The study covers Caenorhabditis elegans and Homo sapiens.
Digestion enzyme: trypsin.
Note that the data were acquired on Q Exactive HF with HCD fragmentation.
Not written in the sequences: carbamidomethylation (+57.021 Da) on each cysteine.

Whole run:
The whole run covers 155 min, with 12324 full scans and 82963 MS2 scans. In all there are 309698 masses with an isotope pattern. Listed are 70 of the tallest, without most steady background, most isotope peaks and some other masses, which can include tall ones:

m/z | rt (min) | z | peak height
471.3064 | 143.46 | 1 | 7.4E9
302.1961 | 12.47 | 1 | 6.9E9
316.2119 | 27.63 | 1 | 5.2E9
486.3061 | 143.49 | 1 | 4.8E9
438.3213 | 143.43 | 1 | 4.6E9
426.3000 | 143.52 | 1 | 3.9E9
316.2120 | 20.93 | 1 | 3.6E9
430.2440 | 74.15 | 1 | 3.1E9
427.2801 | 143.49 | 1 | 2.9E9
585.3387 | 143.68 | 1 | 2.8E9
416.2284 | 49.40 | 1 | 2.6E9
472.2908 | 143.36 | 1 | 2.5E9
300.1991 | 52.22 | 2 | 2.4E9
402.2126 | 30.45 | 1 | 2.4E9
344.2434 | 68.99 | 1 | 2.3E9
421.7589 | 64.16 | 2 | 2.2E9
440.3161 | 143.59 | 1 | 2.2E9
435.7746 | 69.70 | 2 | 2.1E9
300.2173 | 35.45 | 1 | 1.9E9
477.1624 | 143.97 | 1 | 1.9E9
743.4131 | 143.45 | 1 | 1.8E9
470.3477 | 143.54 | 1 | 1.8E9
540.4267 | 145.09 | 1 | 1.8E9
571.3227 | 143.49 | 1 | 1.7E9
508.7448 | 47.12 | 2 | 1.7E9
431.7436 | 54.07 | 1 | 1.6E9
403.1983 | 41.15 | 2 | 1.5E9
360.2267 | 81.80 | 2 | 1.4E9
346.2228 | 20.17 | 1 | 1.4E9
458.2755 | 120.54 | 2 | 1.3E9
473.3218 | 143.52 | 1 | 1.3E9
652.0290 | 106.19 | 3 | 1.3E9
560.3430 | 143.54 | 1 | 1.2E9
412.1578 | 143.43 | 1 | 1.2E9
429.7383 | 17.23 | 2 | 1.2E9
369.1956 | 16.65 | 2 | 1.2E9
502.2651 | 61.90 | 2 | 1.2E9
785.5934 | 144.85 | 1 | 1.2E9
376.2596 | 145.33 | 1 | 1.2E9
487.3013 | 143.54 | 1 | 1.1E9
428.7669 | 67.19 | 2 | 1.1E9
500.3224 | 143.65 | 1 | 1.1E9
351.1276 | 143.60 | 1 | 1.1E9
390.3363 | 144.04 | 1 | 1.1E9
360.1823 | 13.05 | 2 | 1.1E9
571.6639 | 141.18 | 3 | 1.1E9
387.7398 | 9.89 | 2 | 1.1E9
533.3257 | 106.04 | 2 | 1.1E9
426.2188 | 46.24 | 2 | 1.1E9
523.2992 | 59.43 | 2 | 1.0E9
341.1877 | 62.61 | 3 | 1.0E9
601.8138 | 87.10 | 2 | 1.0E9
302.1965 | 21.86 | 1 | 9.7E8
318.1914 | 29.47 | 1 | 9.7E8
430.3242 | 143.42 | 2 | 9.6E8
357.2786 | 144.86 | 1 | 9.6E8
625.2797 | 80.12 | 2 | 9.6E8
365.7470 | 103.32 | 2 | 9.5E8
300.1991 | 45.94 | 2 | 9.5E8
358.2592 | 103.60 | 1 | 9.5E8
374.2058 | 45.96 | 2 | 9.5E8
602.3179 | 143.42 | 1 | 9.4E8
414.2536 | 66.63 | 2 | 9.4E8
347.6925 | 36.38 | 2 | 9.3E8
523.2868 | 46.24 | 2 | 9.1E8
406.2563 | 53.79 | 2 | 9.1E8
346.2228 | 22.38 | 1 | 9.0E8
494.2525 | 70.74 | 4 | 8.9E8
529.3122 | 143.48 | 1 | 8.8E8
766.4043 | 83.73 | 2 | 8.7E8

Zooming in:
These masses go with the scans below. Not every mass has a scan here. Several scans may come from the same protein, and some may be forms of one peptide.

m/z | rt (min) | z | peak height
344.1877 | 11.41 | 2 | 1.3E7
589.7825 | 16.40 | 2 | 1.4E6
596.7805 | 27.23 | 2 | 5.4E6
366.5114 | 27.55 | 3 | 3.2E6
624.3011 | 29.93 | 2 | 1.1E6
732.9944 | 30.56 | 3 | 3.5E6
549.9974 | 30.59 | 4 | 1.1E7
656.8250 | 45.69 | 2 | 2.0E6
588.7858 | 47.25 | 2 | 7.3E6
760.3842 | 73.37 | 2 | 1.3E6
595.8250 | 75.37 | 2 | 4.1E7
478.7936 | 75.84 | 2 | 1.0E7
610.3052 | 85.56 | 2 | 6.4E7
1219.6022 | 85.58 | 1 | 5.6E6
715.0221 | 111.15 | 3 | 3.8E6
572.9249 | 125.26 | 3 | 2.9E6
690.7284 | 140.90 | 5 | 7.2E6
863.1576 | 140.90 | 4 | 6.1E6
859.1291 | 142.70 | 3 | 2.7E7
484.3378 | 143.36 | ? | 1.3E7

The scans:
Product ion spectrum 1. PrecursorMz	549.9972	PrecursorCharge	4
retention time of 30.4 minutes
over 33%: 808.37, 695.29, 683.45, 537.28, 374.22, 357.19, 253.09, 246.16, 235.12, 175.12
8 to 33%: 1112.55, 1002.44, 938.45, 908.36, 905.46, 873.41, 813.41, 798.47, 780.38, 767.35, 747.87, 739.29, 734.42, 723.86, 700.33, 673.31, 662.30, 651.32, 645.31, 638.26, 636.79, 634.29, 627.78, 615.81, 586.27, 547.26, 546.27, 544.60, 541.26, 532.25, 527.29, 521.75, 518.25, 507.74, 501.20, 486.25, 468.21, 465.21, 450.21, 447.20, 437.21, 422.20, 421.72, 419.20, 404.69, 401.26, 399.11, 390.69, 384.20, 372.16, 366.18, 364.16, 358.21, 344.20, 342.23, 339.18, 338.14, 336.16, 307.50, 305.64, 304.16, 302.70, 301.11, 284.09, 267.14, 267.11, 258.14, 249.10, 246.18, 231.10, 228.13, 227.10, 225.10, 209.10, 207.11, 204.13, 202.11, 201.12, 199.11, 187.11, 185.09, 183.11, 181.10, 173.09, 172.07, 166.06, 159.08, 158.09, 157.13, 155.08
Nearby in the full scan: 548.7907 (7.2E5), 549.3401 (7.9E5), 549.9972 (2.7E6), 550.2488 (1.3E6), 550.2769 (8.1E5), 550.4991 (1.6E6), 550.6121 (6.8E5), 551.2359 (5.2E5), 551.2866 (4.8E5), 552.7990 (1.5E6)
Peak identities: 158.09 y1-NH3, 175.12 y1, 207.11 a2, 246.16 y2, 338.14 internal AHE, 357.19 y3-NH3, 364.16 internal PHE, 372.16 b3, 374.22 y3, 404.69 b7 2+, 437.21 internal EHGI, 465.21 internal PHET, 501.20 b4, 521.75 b9 2+, 537.28 y4, 586.27 b10 2+, 627.78 b11-H2O 2+, 634.29 y5-NH3, 636.79 b11 2+, 638.26 b5, 651.32 y5, 695.29 b6, 739.29 internal PHETCN, 780.38 a7, 808.37 b7, 908.36 y7-NH3
Rank 1: YAHEHGIPHETCNNYQAR (99%)
Source protein: Cathepsin Z-1 (cpz-1, G5EGP8)

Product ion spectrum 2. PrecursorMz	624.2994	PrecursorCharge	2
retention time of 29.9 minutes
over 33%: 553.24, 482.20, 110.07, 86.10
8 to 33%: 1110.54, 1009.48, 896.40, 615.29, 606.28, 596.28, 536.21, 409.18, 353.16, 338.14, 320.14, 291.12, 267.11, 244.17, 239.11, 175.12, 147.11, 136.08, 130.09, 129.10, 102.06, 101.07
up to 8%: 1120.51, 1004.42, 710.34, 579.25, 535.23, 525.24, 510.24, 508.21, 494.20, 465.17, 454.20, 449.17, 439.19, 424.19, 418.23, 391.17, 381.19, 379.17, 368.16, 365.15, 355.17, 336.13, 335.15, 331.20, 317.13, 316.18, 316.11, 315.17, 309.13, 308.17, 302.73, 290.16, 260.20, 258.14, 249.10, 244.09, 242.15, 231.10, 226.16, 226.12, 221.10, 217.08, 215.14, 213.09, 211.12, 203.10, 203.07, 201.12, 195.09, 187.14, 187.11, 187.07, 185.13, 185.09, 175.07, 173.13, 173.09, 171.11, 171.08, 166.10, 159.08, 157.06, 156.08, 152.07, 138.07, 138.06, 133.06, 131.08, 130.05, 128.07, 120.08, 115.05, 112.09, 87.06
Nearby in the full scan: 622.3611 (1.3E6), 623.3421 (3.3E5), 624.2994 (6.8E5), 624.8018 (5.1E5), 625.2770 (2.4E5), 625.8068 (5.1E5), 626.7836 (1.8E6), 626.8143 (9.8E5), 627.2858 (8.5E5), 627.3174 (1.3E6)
Peak identities: 86.10 L/I immonium, 102.06 E immonium, 110.07 H immonium, 129.10 y1-H2O, 130.09 y1-NH3, 136.08 Y immonium, 147.11 y1, 211.12 a2, 221.10 b2-H2O, 226.16 y2-H2O, 239.11 b2, 244.17 y2, 316.11 internal GEE, 331.20 y3, 418.23 y4, 615.29 p-H2O 2+, 710.34 y6, 896.40 y8, 1004.42 b9, 1009.48 y9, 1110.54 y10
Rank 1: HTIGEEYSSPK (99%)
Source protein: OTU domain-containing protein (otub-3, F5GU86)

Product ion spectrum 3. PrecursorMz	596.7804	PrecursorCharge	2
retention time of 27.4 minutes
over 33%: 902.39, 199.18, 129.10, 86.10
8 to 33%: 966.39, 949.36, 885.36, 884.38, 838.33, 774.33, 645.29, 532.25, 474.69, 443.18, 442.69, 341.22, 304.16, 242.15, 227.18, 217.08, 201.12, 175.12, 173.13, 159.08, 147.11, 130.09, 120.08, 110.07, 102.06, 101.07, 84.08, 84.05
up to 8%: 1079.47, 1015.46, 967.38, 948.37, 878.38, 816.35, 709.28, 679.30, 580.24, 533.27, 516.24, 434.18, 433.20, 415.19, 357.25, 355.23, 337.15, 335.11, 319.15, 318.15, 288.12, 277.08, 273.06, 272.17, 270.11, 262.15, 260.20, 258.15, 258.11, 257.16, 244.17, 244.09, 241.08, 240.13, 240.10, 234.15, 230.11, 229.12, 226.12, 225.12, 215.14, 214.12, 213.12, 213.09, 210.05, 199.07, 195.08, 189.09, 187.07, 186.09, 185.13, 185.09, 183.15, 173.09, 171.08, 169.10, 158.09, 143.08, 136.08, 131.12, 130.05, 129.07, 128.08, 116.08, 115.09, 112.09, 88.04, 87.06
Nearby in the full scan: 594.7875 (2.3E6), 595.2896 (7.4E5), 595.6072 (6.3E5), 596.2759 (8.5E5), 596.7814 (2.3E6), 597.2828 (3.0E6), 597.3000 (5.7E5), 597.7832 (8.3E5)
Peak identities: 84.05 E-H2O immonium, 86.10 L/I immonium, 101.07 Q immonium, 102.06 E immonium, 112.09 R-NH3 immonium, 158.09 y1-NH3, 175.12 y1, 199.18 a2, 227.18 b2, 304.16 y2, 355.23 b3, 415.19 y3-H2O, 433.20 y3, 474.69 y7-H2O 2+, 516.24 y4-CH4SO, 580.24 y4, 709.28 y5, 774.33 y6-CH4SO, 838.33 y6, 902.39 y7-CH4SO, 948.37 y7-H2O, 949.36 y7-NH3, 966.39 y7, 1079.47 y8
Rank 1: IIQEEM[+15.9949]EER (99%)
Source protein: PSP proline-rich domain-containing protein (sftb-2, O16997)

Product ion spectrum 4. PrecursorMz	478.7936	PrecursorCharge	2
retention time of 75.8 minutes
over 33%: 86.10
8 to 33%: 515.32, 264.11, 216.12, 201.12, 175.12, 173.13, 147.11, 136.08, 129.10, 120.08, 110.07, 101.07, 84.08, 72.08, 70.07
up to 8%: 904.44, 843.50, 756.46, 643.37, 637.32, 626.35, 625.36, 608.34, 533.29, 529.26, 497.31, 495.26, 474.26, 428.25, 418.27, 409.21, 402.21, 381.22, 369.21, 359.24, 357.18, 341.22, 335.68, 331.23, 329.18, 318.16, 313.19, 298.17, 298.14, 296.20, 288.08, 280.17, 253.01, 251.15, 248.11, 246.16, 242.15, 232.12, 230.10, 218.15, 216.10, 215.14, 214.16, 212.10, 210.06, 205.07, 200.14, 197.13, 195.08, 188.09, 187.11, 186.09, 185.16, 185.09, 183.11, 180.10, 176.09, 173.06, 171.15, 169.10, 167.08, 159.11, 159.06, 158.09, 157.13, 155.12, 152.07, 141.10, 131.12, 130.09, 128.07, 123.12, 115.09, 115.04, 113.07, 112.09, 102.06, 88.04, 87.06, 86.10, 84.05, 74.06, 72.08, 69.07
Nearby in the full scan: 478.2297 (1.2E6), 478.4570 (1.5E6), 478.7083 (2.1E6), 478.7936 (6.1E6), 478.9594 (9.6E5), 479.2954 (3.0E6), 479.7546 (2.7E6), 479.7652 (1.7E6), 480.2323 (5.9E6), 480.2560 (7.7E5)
Peak identities: 70.07 P immonium, 84.05 Q-NH3 immonium, 84.08 K-NH3 immonium, 86.10 L/I immonium, 101.07 Q immonium, 129.10 y1-H2O, 130.09 y1-NH3, 147.11 y1, 167.08 internal PS-H2O, 173.13 a2, 183.11 b2-H2O, 185.09 internal PS, 200.14 y2-H2O, 201.12 b2, 214.16 internal LQ-CO, 218.15 y2, 242.15 internal LQ, 296.20 b3-H2O, 313.19 y6-H2O 2+, 329.18 internal SLQ, 331.23 y3, 369.21 internal PSIA, 418.27 y4, 497.31 y5-H2O, 515.32 y5, 608.34 b6-H2O, 625.36 y6-H2O, 626.35 b6, 643.37 y6, 756.46 y7, 843.50 y8
Rank 1: ISLQPSIAK (99%)
Source protein: PSP proline-rich domain-containing protein (sftb-2, O16997)

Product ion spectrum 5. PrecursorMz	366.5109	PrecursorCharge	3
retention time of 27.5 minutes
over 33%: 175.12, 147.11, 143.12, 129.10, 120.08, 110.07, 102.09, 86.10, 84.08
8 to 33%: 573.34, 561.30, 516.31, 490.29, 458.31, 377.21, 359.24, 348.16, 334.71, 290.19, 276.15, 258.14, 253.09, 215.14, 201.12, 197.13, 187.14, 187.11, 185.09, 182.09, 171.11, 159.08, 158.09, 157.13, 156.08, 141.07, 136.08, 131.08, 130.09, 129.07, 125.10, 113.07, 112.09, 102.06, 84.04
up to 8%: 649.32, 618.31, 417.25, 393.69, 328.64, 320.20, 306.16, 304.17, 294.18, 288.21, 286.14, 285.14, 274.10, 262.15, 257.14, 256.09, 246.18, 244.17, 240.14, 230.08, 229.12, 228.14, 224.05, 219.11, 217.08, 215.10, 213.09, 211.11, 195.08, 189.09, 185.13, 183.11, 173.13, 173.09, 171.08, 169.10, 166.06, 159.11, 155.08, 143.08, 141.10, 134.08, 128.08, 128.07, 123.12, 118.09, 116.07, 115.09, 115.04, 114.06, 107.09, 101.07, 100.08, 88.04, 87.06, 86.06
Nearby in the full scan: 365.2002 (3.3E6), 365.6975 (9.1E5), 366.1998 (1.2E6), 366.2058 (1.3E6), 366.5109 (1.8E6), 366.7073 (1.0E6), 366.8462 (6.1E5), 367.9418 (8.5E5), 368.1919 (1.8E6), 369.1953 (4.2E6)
Peak identities: 84.08 K-NH3 immonium, 88.04 D immonium, 110.07 H immonium, 120.08 F immonium, 129.10 y1-H2O, 130.09 y1-NH3, 147.11 y1, 197.13 b2, 294.18 y2, 393.69 y6 2+, 649.32 y5
Rank 1: VPDHSMHFK (70%)
Source protein: Putative succinate dehydrogenase [ubiquinone] cytochrome b small subunit, mitochondrial (sdhd-1, O62215), if the peptide is right

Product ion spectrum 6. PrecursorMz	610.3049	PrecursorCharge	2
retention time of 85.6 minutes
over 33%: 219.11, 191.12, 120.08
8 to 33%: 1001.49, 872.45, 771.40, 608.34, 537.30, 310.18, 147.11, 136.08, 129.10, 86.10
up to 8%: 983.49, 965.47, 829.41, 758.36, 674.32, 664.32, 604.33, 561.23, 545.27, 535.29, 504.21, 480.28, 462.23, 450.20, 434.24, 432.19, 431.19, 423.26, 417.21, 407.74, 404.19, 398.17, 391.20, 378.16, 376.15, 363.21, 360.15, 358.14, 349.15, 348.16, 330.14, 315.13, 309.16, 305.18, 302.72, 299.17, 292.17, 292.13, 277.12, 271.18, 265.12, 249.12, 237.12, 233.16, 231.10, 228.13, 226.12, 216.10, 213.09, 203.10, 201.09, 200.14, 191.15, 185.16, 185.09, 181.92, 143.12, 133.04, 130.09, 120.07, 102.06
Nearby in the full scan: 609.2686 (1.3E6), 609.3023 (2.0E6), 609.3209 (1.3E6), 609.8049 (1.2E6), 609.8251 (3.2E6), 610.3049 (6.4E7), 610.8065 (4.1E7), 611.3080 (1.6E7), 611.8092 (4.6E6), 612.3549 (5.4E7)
Peak identities: 86.10 L/I immonium, 102.06 E immonium, 120.08 F immonium, 129.10 y1-H2O, 130.09 y1-NH3, 136.08 Y immonium, 147.11 y1, 191.12 a2, 203.10 internal ET-CO, 213.09 internal ET-H2O, 219.11 b2, 228.13 internal GGI, 231.10 internal ET, 237.12 internal TY-CO, 249.12 internal FE-CO, 265.12 internal TY, 277.12 internal FE, 292.13 internal YAG, 292.17 y2-H2O, 299.17 internal AGGI, 310.18 y2, 330.14 b3-H2O, 348.16 b3, 349.15 internal YAGG, 360.15 internal FET-H2O, 378.16 internal FET, 391.20 internal GGIY, 423.26 y3, 431.19 b4-H2O, 480.28 y4, 537.30 y5, 608.34 y6, 771.40 y7, 872.45 y8, 983.49 y9-H2O, 1001.49 y9
Rank 1: AFETYAGGIYK (99%)
Source protein: Cathepsin Z-1 (cpz-1, G5EGP8)

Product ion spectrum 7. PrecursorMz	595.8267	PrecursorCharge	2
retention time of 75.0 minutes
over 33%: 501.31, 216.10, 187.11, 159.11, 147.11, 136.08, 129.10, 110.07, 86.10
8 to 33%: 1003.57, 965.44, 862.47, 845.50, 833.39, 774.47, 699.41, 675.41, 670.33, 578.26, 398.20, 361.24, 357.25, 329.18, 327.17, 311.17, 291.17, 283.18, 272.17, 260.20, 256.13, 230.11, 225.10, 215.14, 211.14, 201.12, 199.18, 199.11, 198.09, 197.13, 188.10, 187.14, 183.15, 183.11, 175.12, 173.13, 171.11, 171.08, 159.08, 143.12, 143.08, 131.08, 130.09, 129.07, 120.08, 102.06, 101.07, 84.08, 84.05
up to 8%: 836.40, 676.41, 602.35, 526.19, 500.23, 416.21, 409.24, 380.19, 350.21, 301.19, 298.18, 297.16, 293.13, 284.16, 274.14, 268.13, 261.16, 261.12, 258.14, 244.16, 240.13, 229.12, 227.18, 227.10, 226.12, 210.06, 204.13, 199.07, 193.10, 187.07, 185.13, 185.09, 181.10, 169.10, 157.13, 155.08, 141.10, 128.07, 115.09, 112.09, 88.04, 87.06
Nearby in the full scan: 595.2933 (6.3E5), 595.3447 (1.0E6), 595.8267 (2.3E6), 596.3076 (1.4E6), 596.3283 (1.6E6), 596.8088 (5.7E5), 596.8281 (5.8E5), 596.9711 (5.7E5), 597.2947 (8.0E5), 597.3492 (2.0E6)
Peak identities: 84.08 K-NH3 immonium, 86.10 L/I immonium, 87.06 a1, 129.10 y1-H2O, 130.09 y1-NH3, 136.08 Y immonium, 147.11 y1, 187.11 y2-NH3, 188.10 a2, 198.09 b2-H2O, 199.07 b2-NH3, 204.13 y2, 216.10 b2, 240.13 internal ISG-H2O, 258.14 internal ISG, 274.14 y3-NH3, 291.17 y3, 298.18 internal PIS, 301.19 a3, 311.17 b3-H2O, 329.18 b3, 350.21 y7 2+, 409.24 internal PTPI, 501.31 y5, 602.35 y6, 699.41 y7, 862.47 y8
Rank 1: NTIYPTPISGK (99%)
Source protein: VWFA domain-containing protein (CELE_R193.2, Q9N5F6)
Probably co-isolated: HSQFIGYPIK (2+), giving 225.10 b2, 260.20 y2, 357.25 y3, 500.23 b4, 670.33 b6, 833.39 b7

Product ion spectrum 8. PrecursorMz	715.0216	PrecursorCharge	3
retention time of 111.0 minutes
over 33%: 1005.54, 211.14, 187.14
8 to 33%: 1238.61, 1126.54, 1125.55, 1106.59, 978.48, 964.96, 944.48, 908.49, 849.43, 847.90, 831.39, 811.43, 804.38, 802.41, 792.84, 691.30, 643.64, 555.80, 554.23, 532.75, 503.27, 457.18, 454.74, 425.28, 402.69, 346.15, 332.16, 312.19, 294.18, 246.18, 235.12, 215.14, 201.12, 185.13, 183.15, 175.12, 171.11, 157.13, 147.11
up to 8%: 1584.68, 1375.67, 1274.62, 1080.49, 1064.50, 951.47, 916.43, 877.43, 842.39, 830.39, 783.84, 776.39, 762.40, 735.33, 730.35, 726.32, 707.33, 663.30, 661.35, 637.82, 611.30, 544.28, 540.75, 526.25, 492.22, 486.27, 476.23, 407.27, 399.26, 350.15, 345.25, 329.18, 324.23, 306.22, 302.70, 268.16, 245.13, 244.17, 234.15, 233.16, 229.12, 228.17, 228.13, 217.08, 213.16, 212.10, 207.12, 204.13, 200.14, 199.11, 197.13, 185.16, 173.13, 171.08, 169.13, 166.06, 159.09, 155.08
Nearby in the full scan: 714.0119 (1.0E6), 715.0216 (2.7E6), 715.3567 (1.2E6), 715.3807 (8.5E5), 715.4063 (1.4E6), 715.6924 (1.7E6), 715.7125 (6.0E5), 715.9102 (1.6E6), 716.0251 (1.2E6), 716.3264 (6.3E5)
Peak identities: 147.11 y1, 173.13 y3 2+, 187.14 a2, 197.13 b2-H2O, 215.14 b2, 228.17 y2-H2O, 246.18 y2, 294.18 b3-H2O, 312.19 b3, 345.25 y3, 350.15 internal PHD, 457.18 internal HDGF, 554.23 internal PHDGF, 611.30 y11-NH3 2+, 643.64 y17 3+, 661.35 y6, 762.40 y7, 842.39 b15 2+, 847.90 y15 2+, 849.43 y8, 916.43 y16 2+, 964.96 y17 2+, 978.48 y9, 1125.55 y10, 1238.61 y11, 1375.67 y12
Rank 1: TIPHDGFHLFESTSNDVVK (99%)
Source protein: VWFA domain-containing protein (CELE_R193.2, Q9N5F6)
Probably co-isolated: LPITPPPGIAGPDGK (2+), giving 204.13 y2, 211.14 b2, 324.23 b3, 425.28 b4, 811.43 y9, 908.49 y10, 1005.54 y11

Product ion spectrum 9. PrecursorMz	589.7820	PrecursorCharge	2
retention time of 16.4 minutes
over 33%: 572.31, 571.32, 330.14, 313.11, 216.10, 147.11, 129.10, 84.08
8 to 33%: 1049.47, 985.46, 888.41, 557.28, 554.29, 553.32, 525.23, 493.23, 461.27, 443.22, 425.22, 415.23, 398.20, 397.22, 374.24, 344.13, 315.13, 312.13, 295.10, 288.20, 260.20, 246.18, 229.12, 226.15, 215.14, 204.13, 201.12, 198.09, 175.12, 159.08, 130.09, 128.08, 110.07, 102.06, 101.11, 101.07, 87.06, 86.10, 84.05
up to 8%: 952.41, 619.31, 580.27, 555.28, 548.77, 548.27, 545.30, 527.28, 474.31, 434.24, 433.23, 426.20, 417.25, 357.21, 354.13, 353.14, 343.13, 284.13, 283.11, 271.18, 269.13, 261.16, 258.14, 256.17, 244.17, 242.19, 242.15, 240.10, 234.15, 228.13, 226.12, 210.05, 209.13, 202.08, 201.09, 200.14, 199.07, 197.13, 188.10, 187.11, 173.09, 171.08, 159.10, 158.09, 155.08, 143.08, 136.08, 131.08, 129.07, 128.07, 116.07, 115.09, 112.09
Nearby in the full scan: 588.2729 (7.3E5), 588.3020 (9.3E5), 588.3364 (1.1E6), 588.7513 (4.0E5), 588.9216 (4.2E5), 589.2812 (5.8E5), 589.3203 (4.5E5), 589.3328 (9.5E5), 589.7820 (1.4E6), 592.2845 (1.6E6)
Peak identities: 84.05 E-H2O immonium, 84.08 K-NH3 immonium, 86.10 L/I immonium, 101.11 a1, 102.06 E immonium, 112.09 R-NH3 immonium, 158.09 y1-NH3, 175.12 y1, 209.13 b2-NH3, 226.15 b2, 271.18 y2-NH3, 288.20 y2, 315.13 b6-NH3 2+, 417.25 y3, 493.23 y9-CH4SO 2+, 525.23 y9 2+, 557.28 p-CH4SO 2+, 580.27 p-H2O 2+, 619.31 y5, 888.41 y8-CH4SO, 952.41 y8, 985.46 y9-CH4SO, 1049.47 y9
Rank 1: KPGEM[+15.9949]SDELR picked at isotope +1 (75%)
Source protein: PSP proline-rich domain-containing protein (sftb-2, O16997), if the peptide is right

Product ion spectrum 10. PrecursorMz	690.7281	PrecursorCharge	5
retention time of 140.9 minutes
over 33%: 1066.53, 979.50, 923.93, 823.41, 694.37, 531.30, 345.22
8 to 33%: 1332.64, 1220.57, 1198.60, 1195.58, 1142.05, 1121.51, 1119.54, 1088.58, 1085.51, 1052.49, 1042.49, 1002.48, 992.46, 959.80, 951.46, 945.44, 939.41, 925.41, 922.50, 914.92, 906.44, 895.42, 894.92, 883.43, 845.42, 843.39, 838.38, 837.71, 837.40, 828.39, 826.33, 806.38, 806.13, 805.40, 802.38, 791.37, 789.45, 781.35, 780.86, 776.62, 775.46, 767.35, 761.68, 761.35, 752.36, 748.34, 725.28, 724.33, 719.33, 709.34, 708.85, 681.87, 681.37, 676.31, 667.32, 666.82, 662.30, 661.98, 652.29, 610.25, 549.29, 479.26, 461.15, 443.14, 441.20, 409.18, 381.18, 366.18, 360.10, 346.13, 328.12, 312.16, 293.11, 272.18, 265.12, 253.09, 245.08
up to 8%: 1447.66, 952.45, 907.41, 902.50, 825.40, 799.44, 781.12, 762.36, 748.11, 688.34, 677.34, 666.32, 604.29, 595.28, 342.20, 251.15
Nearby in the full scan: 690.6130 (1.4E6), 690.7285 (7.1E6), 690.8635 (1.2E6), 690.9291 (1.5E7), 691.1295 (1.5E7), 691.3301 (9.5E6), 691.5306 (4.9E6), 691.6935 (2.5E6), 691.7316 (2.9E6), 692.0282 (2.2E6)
Peak identities: 245.08 internal DE, 251.15 internal HI, 253.09 internal DH, 265.12 internal EY-CO, 293.11 internal EY, 312.16 b3-H2O, 328.12 internal TDE-H2O, 345.22 y3, 346.13 internal TDE, 360.10 internal DED, 366.18 internal IDH, 479.26 internal IDHI, 531.30 y4, 661.98 y17 3+, 666.82 y11 2+, 667.32 y11 2+ M+1, 677.34 y5-NH3, 694.37 y5, 724.33 y12 2+, 752.36 b20 3+, 802.38 b14 2+, 805.40 y6-H2O, 806.38 y6-NH3, 823.41 y6, 843.39 b23 3+, 883.43 y23 3+, 895.42 y15 2+, 914.92 b16-H2O 2+, 923.93 b16 2+, 952.45 b17 2+, 979.50 y8, 992.46 y17 2+, 1002.48 y26 3+, 1066.53 y9, 1085.51 y19 2+, 1142.05 y20 2+, 1195.58 y10, 1198.60 y21 2+, 1332.64 y11, 1447.66 y12
Rank 1: EVTDEDIDHIISVHGWGVDHESGVEYWIGR (99%)
Source protein: Cathepsin Z-1 (cpz-1, G5EGP8)

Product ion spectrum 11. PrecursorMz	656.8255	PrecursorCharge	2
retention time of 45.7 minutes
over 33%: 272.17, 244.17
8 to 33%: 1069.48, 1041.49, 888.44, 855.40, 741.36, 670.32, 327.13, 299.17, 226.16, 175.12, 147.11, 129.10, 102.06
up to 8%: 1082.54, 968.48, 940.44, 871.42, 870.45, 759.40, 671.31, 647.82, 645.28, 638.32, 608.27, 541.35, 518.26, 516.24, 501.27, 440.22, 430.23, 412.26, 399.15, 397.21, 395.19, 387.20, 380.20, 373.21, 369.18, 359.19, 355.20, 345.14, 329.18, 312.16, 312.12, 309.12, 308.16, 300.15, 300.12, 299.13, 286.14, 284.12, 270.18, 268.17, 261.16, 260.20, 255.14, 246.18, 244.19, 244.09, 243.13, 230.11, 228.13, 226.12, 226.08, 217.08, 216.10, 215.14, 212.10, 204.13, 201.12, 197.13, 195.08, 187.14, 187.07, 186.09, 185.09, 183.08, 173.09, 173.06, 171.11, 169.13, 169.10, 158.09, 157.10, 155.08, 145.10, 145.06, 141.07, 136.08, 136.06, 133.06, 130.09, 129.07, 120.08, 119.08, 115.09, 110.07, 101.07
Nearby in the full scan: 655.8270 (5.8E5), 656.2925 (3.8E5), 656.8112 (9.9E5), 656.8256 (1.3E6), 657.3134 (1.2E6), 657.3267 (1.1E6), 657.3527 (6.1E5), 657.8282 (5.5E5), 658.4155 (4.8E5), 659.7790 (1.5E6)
Peak identities: 101.07 Q immonium, 102.06 E immonium, 129.10 y1-H2O, 130.09 y1-NH3, 147.11 y1, 155.08 a2, 183.08 b2, 226.16 y2-H2O, 244.17 y2, 284.12 a3, 312.12 b3, 355.20 y3-H2O, 373.21 y3, 380.20 y6 2+, 387.20 internal ETR, 501.27 y8 2+, 516.24 internal ETRE, 647.82 p-H2O 2+, 759.40 y6, 871.42 y7-NH3, 888.44 y7, 940.44 b8, 1041.49 a9, 1069.48 b9
Rank 1: [-17.0265]-QAEIETREEPK (99%)
Source protein: PSP proline-rich domain-containing protein (sftb-2, O16997)

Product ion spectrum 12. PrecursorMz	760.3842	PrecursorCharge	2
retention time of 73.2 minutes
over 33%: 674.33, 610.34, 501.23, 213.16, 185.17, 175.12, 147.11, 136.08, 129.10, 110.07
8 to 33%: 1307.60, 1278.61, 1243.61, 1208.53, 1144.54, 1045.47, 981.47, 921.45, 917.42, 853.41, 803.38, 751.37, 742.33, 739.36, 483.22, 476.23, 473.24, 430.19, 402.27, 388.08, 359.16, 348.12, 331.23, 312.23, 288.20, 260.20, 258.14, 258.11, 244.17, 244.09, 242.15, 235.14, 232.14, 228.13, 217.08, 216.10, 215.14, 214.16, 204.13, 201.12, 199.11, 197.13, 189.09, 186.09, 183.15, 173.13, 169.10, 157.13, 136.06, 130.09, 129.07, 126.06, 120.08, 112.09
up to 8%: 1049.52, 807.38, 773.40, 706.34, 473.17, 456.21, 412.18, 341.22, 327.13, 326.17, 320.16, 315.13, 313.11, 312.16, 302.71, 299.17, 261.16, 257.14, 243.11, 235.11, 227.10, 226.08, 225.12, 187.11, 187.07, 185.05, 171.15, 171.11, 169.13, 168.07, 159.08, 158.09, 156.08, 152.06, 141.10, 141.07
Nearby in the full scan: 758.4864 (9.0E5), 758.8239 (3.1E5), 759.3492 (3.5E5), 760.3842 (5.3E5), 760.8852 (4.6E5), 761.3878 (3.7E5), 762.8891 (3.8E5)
Peak identities: 112.09 R-NH3 immonium, 136.08 Y immonium, 158.09 y1-NH3, 175.12 y1, 185.17 a2, 213.16 b2, 232.14 y2, 243.11 internal GAN, 312.23 b3, 315.13 internal ANE, 412.18 internal ANEP, 476.23 y4, 610.34 y6-CH4SO, 674.33 y6, 751.37 p-H2O 2+, 803.38 y7, 853.41 y8-CH4SO, 917.42 y8, 981.47 y10-CH4SO, 1045.47 y10, 1144.54 y11-CH4SO, 1208.53 y11, 1243.61 y12-CH4SO, 1307.60 y12
Rank 1: LVVYGANEPTPM[+15.9949]GR (99%)
Source protein: VWFA domain-containing protein (CELE_R193.2, Q9N5F6)

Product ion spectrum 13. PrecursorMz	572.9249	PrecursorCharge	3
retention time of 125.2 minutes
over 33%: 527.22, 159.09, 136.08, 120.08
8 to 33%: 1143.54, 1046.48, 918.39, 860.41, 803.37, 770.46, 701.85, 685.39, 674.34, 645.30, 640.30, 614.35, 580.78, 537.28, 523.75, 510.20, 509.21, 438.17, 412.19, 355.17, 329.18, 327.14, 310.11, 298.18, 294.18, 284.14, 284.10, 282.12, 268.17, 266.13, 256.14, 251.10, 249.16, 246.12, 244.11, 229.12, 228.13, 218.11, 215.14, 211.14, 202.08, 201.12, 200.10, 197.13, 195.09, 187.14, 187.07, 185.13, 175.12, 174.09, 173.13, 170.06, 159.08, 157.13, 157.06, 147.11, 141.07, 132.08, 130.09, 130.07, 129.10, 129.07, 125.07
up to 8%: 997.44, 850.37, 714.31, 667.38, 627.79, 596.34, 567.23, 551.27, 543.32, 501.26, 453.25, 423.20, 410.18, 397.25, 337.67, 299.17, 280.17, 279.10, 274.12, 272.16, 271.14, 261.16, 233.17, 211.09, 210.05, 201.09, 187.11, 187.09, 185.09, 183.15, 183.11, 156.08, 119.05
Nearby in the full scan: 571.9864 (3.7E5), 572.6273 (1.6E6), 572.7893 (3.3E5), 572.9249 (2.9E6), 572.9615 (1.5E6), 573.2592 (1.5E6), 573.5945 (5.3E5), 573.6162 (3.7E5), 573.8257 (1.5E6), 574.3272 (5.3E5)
Peak identities: 120.08 F immonium, 129.10 y1-H2O, 130.09 y1-NH3, 147.11 y1, 159.09 W immonium, 174.09 a2, 202.08 b2, 294.18 y2, 337.67 y5 2+, 523.75 y8 2+, 537.28 y4, 674.34 y5, 860.41 y7, 1046.48 y8, 1143.54 y9
Rank 1: NSWGEPWGEHGWFK (99%)
Source protein: Cathepsin Z-1 (cpz-1, G5EGP8)

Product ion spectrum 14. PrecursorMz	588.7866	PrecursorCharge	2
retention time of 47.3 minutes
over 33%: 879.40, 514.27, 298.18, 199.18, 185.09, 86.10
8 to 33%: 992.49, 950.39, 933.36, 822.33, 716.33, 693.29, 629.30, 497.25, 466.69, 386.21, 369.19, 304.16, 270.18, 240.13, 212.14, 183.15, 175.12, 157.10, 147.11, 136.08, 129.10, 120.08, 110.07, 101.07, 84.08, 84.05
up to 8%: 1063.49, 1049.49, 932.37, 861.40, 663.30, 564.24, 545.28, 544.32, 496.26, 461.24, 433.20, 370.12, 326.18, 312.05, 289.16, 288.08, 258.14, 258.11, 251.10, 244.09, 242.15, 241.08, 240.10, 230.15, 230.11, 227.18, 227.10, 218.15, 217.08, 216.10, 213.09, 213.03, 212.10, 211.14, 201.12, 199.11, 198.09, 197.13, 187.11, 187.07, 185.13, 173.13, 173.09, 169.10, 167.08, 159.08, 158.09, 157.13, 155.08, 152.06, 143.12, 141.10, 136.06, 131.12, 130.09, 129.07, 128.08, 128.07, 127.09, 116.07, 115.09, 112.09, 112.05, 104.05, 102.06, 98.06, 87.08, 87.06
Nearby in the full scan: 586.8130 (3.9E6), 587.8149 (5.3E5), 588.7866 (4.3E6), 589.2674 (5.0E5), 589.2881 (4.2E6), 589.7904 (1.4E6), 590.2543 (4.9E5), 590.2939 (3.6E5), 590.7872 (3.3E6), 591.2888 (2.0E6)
Compared with scan 3, this peptide measures about 15.99 Da lighter. Shared peaks include that scan's b2, y1 and y2. Moved by the same mass: scan 3's y4 to 564.24, y5 to 693.29, y6 to 822.33, y7 to 950.39.
Peak identities: 84.05 E-H2O immonium, 86.10 L/I immonium, 101.07 Q immonium, 102.06 E immonium, 104.05 M immonium, 112.09 R-NH3 immonium, 158.09 y1-NH3, 175.12 y1, 199.18 a2, 227.18 b2, 304.16 y2, 466.69 y7-H2O 2+, 564.24 y4, 693.29 y5, 822.33 y6, 932.37 y7-H2O, 933.36 y7-NH3, 950.39 y7
Rank 1: IIQEEMEER (90%)
Source protein: PSP proline-rich domain-containing protein (sftb-2, O16997)

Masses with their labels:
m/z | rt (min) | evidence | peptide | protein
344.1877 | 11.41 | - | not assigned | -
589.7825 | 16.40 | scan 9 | KPGEM[+15.9949]SDELR picked at isotope +1 (uncertain) | sftb-2, if the peptide is right
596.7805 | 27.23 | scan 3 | IIQEEM[+15.9949]EER | sftb-2
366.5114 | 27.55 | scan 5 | VPDHSMHFK (uncertain) | sdhd-1, if the peptide is right
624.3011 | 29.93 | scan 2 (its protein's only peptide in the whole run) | HTIGEEYSSPK | otub-3 (rests on one peptide)
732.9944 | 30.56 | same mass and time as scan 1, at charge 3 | YAHEHGIPHETCNNYQAR | cpz-1
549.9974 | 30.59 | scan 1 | YAHEHGIPHETCNNYQAR | cpz-1
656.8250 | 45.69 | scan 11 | [-17.0265]-QAEIETREEPK | sftb-2
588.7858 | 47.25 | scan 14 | IIQEEMEER | sftb-2
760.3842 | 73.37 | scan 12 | LVVYGANEPTPM[+15.9949]GR | VWFA domain-containing protein (Q9N5F6)
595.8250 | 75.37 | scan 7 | NTIYPTPISGK | VWFA domain-containing protein (Q9N5F6)
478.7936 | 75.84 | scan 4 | ISLQPSIAK | sftb-2
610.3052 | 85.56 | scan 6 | AFETYAGGIYK | cpz-1
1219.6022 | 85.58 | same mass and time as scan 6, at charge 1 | AFETYAGGIYK | cpz-1
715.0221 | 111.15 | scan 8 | TIPHDGFHLFESTSNDVVK | VWFA domain-containing protein (Q9N5F6)
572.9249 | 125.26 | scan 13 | NSWGEPWGEHGWFK | cpz-1
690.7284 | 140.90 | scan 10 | EVTDEDIDHIISVHGWGVDHESGVEYWIGR | cpz-1
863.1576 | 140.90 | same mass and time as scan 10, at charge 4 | EVTDEDIDHIISVHGWGVDHESGVEYWIGR | cpz-1
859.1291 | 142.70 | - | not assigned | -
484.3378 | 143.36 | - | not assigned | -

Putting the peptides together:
- Scans 1, 6, 10 and 13: 4 peptides of Cathepsin Z-1 (cpz-1, G5EGP8). These scans cover residues 147-164 and 224-278 of its 306 residues.
- Scans 3, 4, 11 and 14: 3 peptides of PSP proline-rich domain-containing protein (sftb-2, O16997). These scans cover residues 47-57, 130-138 and 154-162 of its 602 residues. Scan 9 may belong here too.
- Scans 7, 8 and 12: 3 peptides of VWFA domain-containing protein (CELE_R193.2, Q9N5F6). These scans cover residues 262-275, 1544-1562 and 1685-1695 of its 1897 residues.